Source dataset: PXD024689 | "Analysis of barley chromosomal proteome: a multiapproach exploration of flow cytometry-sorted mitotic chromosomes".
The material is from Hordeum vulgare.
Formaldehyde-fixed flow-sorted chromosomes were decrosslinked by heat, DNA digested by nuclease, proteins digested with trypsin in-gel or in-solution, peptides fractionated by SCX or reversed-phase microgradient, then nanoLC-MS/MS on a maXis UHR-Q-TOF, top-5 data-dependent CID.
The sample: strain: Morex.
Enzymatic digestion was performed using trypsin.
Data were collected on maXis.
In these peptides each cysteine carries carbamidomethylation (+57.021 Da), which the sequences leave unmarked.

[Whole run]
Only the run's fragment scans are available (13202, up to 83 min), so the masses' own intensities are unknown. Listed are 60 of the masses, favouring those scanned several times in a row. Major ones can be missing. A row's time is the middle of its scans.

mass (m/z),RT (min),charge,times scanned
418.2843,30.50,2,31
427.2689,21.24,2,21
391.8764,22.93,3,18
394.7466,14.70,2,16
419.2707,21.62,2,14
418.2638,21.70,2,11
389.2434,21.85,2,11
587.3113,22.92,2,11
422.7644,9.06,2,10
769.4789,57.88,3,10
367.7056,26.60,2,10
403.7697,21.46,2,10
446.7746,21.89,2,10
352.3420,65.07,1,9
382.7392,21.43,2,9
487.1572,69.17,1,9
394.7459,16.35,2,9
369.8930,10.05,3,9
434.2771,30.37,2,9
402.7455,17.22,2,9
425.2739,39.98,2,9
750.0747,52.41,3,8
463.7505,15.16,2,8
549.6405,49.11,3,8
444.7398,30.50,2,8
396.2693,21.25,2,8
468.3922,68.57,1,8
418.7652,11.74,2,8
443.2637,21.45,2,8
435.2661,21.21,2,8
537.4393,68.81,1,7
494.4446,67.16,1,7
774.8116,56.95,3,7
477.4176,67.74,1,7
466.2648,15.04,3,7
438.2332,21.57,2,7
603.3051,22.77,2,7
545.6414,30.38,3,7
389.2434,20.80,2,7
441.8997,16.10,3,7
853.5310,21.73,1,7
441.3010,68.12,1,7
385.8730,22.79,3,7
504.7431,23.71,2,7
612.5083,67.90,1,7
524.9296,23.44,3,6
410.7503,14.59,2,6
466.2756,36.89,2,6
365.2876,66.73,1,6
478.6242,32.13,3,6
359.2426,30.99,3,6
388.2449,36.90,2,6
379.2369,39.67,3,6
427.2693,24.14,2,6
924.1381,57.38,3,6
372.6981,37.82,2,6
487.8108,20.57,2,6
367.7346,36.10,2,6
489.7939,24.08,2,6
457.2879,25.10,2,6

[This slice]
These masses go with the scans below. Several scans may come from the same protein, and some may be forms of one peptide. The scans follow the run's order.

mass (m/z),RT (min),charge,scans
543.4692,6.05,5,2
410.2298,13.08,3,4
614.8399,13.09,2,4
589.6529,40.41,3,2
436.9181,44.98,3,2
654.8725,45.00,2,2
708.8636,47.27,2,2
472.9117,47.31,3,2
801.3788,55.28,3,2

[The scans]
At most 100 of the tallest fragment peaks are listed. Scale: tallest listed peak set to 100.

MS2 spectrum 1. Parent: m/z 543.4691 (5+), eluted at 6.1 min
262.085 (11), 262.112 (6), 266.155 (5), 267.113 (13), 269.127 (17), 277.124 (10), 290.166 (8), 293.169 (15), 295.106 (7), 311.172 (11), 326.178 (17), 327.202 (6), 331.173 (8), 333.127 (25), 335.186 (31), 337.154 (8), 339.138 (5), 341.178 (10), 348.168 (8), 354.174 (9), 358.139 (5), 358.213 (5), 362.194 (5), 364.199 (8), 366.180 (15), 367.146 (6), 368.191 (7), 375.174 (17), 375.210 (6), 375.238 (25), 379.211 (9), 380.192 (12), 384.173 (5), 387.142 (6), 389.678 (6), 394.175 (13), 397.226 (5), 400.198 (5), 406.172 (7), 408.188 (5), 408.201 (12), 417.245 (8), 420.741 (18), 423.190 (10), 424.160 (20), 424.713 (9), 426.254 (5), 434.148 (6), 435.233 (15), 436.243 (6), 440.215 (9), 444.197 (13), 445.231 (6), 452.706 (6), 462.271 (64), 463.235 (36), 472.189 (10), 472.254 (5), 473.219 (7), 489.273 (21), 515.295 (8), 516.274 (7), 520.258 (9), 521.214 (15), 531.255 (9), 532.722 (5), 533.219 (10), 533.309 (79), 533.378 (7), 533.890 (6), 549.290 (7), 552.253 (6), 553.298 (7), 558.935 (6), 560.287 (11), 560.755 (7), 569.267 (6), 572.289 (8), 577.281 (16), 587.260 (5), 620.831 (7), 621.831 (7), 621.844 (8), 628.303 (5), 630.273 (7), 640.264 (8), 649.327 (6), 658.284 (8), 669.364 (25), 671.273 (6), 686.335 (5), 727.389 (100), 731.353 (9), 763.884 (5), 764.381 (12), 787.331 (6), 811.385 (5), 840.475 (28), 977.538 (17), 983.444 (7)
Best candidate: unknown

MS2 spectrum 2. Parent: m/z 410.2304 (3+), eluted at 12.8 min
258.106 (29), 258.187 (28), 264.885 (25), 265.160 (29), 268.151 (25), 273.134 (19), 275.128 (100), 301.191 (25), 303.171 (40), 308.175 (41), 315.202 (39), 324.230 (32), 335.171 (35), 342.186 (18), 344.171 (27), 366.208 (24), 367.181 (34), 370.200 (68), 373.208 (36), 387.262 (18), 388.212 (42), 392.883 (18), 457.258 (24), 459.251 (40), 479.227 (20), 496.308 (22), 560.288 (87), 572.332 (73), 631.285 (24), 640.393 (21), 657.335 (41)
Best candidate: HHIALPPGAMGK
Assignment confidence: 99%
Peaks accounted for: b2 275.13, y3 335.17, b3-H2O 370.20, b3 388.21, b4 459.25, y6 560.29, b5 572.33, y7 657.34

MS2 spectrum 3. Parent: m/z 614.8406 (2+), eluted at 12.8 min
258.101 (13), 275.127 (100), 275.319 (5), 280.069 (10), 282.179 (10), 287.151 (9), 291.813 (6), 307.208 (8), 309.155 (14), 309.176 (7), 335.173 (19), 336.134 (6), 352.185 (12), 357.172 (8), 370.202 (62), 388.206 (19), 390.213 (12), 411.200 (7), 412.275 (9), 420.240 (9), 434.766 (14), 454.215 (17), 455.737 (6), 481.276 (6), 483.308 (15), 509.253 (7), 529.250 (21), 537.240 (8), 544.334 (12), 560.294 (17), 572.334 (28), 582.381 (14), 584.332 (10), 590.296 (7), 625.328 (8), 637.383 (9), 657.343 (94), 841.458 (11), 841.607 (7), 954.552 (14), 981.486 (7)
Same neutral mass as scan 2, at another charge and at about the same time. Recurring here: scan 2's b2, b3, b5, y3, y6 and y7.
Best candidate: HHIALPPGAMGK
Assignment confidence: 90%
Peaks accounted for: b2 275.13, y3 335.17, b3-H2O 370.20, b3 388.21, internal-PPGAM 454.22, a5 544.33, y6 560.29, b5 572.33, y7 657.34, y9 841.46, y10 954.55

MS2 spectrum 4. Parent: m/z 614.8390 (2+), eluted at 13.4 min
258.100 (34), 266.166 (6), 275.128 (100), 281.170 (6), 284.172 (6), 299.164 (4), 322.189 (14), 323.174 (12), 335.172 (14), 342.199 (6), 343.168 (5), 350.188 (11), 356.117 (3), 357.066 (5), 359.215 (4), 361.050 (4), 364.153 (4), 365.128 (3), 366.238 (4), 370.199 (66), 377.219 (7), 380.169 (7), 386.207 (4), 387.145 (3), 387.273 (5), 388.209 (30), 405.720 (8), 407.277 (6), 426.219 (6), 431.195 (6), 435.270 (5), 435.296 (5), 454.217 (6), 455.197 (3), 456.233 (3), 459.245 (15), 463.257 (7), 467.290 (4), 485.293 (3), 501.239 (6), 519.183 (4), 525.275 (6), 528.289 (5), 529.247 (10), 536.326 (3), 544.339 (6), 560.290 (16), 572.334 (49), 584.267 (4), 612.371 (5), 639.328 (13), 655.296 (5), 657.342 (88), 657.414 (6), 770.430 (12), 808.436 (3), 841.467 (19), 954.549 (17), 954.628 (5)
The same precursor as scan 3. Recurring here: scan 3's b2, b3, b5, y3, y6, y7, y9 and y10.
Best candidate: HHIALPPGAMGK
Assignment confidence: 99%
Peaks accounted for: b2 275.13, internal-HIA 322.19, internal-PPGA 323.17, y3 335.17, b3-H2O 370.20, b3 388.21, internal-PPGAM 454.22, b4 459.25, a5 544.34, y6 560.29, b5 572.33, y7 657.34, y8 770.43, y9 841.47, y10 954.55

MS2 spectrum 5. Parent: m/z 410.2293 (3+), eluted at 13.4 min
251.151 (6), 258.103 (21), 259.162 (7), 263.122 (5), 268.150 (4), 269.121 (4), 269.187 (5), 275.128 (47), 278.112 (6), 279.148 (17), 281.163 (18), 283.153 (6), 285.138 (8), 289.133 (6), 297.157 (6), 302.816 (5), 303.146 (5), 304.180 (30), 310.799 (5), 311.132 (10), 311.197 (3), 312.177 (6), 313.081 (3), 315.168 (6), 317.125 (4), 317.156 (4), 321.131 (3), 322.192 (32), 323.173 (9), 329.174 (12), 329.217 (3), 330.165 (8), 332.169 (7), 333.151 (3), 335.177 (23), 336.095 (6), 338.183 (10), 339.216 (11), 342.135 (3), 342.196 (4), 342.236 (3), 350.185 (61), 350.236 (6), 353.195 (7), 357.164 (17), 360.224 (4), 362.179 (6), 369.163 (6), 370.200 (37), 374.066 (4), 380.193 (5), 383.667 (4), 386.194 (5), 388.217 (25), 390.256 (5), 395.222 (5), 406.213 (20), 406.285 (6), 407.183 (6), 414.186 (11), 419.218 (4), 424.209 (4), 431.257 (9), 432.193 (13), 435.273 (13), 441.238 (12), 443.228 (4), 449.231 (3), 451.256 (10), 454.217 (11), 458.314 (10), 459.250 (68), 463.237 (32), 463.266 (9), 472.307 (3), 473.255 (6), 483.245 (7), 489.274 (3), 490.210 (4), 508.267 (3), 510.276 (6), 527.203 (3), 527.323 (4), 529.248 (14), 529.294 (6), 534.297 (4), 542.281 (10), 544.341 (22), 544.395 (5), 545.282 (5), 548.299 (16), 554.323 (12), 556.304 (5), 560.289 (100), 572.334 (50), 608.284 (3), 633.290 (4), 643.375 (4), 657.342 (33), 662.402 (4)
Same neutral mass as scan 3, at another charge. The peaks in common include that scan's b2, b5, y3, y6 and y7.
Best candidate: HHIALPPGAMGK
Assignment confidence: 99%
Peaks accounted for: b2 275.13, y9^3 281.16, internal-HIA 322.19, internal-PPGA 323.17, y7^2 329.17, y3 335.18, internal-PGAM 357.16, b3-H2O 370.20, y4 406.21, internal-PGAMG 414.19, a4 431.26, internal-HIAL 435.27, b4-H2O 441.24, internal-PPGAM 454.22, b4 459.25, y5 463.24, a5 544.34, b5-H2O 554.32, y6 560.29, b5 572.33, y7 657.34

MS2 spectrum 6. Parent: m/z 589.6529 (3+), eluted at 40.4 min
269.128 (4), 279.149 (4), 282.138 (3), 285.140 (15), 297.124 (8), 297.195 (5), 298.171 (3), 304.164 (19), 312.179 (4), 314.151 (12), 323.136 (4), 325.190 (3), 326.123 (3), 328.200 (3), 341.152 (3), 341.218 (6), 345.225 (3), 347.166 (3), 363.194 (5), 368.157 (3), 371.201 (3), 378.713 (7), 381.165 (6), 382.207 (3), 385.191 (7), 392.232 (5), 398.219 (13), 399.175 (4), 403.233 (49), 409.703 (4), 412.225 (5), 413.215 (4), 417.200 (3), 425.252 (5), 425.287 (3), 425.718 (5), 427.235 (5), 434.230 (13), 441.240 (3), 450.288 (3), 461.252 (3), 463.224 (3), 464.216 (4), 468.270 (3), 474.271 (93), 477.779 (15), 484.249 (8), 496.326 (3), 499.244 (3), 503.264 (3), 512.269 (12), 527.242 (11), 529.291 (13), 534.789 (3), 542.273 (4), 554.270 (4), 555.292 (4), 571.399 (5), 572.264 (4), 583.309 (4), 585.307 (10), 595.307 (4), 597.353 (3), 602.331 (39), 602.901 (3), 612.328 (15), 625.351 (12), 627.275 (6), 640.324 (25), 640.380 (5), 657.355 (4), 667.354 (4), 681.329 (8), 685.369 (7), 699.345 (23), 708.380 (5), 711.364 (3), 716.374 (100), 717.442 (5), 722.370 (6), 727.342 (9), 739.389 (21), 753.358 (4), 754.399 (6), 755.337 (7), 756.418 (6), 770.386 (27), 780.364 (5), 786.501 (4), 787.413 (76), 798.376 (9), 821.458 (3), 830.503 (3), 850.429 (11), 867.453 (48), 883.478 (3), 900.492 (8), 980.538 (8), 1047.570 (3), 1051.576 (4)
Best candidate: NIIHFNQLANQAVER
Assignment confidence: 99%
Peaks accounted for: y2 304.16, internal-ANQ 314.15, b3 341.22, internal-IHF 398.22, y3 403.23, internal-NQAV 413.22, b7-NH3^2 425.72, internal-NQLA 427.24, b7^2 434.23, b4-NH3 461.25, y4 474.27, internal-FNQL 503.26, internal-HFNQ 527.24, b10^2 583.31, y5-NH3 585.31, a5 597.35, y5 602.33, b5 625.35, y6-NH3 699.35, y6 716.37, b6-NH3 722.37, b6 739.39, y7-NH3 770.39, y7 787.41, b7-NH3 850.43, b7 867.45, y8 900.49, b8 980.54, b9 1051.58

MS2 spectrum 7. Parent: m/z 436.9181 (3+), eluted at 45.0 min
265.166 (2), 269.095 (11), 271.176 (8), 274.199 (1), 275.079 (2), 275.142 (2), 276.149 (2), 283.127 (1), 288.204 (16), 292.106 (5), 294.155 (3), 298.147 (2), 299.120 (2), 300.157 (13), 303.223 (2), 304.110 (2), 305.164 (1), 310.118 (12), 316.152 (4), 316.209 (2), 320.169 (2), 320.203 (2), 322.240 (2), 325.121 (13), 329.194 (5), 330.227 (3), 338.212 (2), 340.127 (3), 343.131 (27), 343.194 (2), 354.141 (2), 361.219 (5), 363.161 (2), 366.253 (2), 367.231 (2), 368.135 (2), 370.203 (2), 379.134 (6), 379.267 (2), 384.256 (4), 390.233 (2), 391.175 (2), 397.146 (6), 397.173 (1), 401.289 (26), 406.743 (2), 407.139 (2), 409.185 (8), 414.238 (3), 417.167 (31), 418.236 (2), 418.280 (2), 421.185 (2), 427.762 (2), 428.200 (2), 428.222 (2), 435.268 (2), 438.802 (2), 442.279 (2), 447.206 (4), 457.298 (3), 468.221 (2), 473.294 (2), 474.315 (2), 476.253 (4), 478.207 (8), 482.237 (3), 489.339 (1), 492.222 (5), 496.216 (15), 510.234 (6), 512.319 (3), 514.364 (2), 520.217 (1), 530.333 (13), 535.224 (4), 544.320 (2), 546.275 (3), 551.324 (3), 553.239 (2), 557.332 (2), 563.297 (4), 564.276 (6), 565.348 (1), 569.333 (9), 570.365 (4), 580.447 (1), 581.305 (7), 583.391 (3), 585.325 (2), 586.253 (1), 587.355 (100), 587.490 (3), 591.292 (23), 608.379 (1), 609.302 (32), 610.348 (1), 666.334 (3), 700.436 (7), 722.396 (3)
Best candidate: VGHDSLIGEIIR
Assignment confidence: 99%
Peaks accounted for: y2-NH3 271.18, b3-H2O 276.15, y2 288.20, b3 294.16, internal-IGE 300.16, internal-GHD 310.12, internal-DSL 316.15, internal-HDS 340.13, b4-H2O 391.18, internal-GHDS 397.15, y3 401.29, b4 409.19, a5 468.22, b5-H2O 478.21, b5 496.22, y4-H2O 512.32, y4 530.33, a6 581.31, y5 587.36, b6-H2O 591.29, b6 609.30, y6 700.44

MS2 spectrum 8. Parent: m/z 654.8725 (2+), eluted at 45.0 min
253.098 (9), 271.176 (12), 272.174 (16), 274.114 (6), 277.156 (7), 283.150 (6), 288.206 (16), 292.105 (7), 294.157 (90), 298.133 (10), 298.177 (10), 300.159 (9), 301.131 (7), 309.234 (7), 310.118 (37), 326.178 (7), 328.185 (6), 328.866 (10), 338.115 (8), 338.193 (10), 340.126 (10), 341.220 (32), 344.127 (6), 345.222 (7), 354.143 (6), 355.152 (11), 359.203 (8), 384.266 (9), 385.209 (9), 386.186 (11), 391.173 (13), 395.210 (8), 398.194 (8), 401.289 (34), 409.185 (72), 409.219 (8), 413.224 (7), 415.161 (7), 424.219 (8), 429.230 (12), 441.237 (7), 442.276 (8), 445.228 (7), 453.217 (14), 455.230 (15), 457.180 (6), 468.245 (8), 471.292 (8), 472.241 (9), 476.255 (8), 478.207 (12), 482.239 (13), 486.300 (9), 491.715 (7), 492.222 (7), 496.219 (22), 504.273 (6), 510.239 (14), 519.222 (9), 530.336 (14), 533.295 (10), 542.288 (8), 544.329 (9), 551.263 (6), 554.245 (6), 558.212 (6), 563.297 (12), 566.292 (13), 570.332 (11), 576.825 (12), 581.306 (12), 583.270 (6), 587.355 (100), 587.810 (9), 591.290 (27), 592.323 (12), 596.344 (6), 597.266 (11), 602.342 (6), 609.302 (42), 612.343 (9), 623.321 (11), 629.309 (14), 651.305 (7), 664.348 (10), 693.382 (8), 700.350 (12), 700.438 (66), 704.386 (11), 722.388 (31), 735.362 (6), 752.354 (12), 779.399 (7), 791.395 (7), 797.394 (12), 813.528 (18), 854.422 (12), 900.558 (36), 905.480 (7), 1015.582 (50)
Same neutral mass as scan 7, at another charge and at about the same time. Recurring here: that scan's b4, b5, b6, y2, y3, y4, y5 and y6.
Best candidate: VGHDSLIGEIIR
Assignment confidence: 99%
Peaks accounted for: y2-NH3 271.18, y2 288.21, b3 294.16, internal-IGE 300.16, internal-GHD 310.12, internal-HDS 340.13, y3-NH3 384.27, b4-H2O 391.17, y3 401.29, b4 409.19, b5-H2O 478.21, b5 496.22, y4 530.34, y5-NH3 570.33, y10^2 576.83, a6 581.31, y5 587.36, b6-H2O 591.29, b6 609.30, y6 700.44, b7 722.39, y7 813.53, y8 900.56, y9 1015.58

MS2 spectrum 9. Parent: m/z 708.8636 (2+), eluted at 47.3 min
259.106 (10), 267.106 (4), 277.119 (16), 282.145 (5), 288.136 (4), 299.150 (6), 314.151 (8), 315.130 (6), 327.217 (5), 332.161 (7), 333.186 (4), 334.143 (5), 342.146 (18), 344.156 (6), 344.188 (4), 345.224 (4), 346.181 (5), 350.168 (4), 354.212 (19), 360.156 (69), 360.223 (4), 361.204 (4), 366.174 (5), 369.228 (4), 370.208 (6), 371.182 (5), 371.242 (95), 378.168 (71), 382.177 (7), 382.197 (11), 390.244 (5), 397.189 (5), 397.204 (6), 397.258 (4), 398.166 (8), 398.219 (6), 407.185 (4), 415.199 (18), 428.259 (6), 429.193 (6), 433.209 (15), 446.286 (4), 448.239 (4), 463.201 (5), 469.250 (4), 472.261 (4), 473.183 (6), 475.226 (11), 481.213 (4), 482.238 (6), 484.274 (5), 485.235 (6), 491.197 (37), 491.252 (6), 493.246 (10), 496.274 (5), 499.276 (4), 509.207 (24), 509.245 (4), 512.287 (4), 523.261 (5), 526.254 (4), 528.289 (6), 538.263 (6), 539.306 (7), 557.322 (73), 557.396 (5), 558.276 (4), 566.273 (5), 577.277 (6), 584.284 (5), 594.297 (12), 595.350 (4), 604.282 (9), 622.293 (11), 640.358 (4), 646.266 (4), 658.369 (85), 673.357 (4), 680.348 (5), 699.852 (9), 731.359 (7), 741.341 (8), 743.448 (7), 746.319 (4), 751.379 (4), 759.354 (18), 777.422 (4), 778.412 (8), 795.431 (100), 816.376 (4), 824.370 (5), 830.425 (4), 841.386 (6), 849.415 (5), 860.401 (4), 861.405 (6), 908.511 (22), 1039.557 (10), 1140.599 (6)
Best candidate: EFTMLHTWPVR
Assignment confidence: 99%
Peaks accounted for: b2-H2O 259.11, b2 277.12, internal-TW 288.14, internal-TML 346.18, a3 350.17, y3-NH3 354.21, b3-H2O 360.16, y3 371.24, b3 378.17, y6^2 398.22, a4 481.21, b4-H2O 491.20, b4 509.21, y4 557.32, a5 594.30, b5-H2O 604.28, b5 622.29, y5-H2O 640.36, y5 658.37, prec-H2O^2 699.85, a6 731.36, b6-H2O 741.34, b6 759.35, y6-H2O 777.42, y6 795.43, b7 860.40, y7 908.51, y8 1039.56, y9 1140.60

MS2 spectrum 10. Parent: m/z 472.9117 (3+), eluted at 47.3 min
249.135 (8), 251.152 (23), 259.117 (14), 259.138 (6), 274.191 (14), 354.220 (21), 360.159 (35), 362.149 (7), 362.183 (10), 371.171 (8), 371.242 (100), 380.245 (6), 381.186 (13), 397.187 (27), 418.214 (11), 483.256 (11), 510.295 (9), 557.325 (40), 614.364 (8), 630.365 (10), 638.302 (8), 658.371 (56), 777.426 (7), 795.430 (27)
Same neutral mass as scan 9, in a different charge state and at about the same time. The peaks in common include scan 9's y3, y4, y5 and y6.
Best candidate: EFTMLHTWPVR
Assignment confidence: 99%
Peaks accounted for: internal-LH 251.15, y2 274.19, b3-H2O 360.16, b6-H2O^2 371.17, y3 371.24, y4 557.33, y5 658.37, y6-H2O 777.43, y6 795.43

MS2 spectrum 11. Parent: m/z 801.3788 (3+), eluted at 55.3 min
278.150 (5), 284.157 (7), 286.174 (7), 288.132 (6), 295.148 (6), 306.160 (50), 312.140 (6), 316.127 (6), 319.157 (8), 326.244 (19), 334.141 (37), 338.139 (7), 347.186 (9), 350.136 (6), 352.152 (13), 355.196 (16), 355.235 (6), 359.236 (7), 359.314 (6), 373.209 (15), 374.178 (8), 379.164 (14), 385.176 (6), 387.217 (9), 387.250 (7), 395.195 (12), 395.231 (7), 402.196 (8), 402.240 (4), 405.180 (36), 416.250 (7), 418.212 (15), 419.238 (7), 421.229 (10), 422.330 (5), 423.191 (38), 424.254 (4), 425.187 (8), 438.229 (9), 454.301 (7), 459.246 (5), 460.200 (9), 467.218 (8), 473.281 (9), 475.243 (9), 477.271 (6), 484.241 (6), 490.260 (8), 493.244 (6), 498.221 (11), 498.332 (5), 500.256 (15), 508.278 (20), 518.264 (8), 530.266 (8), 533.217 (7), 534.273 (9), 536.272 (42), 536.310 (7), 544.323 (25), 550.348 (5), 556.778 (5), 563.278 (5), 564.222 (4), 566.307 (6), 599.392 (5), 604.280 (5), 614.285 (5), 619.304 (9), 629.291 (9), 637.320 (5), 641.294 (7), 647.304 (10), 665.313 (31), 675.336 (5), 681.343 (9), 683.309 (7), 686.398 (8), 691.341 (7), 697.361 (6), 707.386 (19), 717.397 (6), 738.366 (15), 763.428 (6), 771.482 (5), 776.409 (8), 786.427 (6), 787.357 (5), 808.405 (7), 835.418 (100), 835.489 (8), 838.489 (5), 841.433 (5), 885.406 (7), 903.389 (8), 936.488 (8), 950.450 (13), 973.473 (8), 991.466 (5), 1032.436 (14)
Best candidate: YSTALEGYYEKFDPGFIDMR
Assignment confidence: 99%
Peaks accounted for: y2 306.16, b3-H2O 334.14, internal-EGY 350.14, b3 352.15, internal-STAL 373.21, a4 395.20, b4-H2O 405.18, y7^2 418.21, b4 423.19, y8-NH3^2 467.22, a5 508.28, b5-H2O 518.26, internal-PGFID 530.27, y4 534.27, b5 536.27, a6 637.32, b6-H2O 647.30, b6 665.31, y5 681.34, y6 738.37, y7 835.42, b8 885.41, y8 950.45, b17^2 991.47

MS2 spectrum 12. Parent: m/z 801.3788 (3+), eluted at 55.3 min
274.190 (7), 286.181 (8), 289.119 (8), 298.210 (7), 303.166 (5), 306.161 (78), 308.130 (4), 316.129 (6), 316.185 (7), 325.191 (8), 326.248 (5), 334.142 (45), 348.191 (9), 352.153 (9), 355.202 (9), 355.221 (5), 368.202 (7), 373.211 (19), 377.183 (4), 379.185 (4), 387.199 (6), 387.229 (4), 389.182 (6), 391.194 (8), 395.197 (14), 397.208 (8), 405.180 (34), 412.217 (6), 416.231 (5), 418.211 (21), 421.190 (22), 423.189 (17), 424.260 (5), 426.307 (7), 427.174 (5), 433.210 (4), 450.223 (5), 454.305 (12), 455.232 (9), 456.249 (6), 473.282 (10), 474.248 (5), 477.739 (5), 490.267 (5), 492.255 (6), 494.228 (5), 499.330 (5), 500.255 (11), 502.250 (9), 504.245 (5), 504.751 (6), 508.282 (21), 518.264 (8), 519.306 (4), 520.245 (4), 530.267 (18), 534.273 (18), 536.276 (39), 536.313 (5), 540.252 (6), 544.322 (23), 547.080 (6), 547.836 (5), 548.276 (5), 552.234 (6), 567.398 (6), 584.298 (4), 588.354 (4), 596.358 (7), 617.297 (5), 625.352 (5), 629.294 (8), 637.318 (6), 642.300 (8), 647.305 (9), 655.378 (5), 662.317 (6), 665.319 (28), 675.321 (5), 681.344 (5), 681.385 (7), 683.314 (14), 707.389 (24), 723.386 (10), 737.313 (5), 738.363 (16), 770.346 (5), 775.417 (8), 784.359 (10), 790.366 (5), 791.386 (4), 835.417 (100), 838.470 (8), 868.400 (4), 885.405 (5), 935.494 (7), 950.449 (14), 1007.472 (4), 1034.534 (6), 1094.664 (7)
The same precursor as scan 11 and at about the same time. Recurring here: that scan's b8, y2, y4, y5, y6, y7, y7^2 and y8.
Best candidate: YSTALEGYYEKFDPGFIDMR
Assignment confidence: 99%
Peaks accounted for: internal-TAL 286.18, y2 306.16, b3-H2O 334.14, b3 352.15, internal-STAL 373.21, a4 395.20, b4-H2O 405.18, y7^2 418.21, y3 421.19, b4 423.19, internal-GFID 433.21, a5 508.28, b5-H2O 518.26, internal-EKFD 520.25, internal-PGFID 530.27, y4 534.27, b5 536.28, y9-H2O^2 540.25, b6-H2O 647.31, b6 665.32, y5 681.34, y6 738.36, b13^2 784.36, y7 835.42, b8 885.41, y8 950.45

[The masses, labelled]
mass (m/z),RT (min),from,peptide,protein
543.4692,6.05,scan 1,unknown,-
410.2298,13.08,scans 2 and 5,HHIALPPGAMGK,V-type proton ATPase catalytic subunit A (Q40002)
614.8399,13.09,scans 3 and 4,HHIALPPGAMGK,V-type proton ATPase catalytic subunit A (Q40002)
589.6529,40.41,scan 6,NIIHFNQLANQAVER,V-type proton ATPase catalytic subunit A (Q40002)
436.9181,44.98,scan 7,VGHDSLIGEIIR,V-type proton ATPase catalytic subunit A (Q40002)
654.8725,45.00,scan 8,VGHDSLIGEIIR,V-type proton ATPase catalytic subunit A (Q40002)
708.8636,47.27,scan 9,EFTMLHTWPVR,V-type proton ATPase catalytic subunit A (Q40002)
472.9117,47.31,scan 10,EFTMLHTWPVR,V-type proton ATPase catalytic subunit A (Q40002)
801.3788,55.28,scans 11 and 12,YSTALEGYYEKFDPGFIDMR,V-type proton ATPase catalytic subunit A (Q40002)

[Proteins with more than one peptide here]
- Scans 2, 3, 4, 5, 6, 7, 8, 9, 10, 11 and 12: 5 peptides of V-type proton ATPase catalytic subunit A (Q40002). These scans cover residues 5-16, 123-134, 161-171, 417-436 and 503-517 of its 580 residues.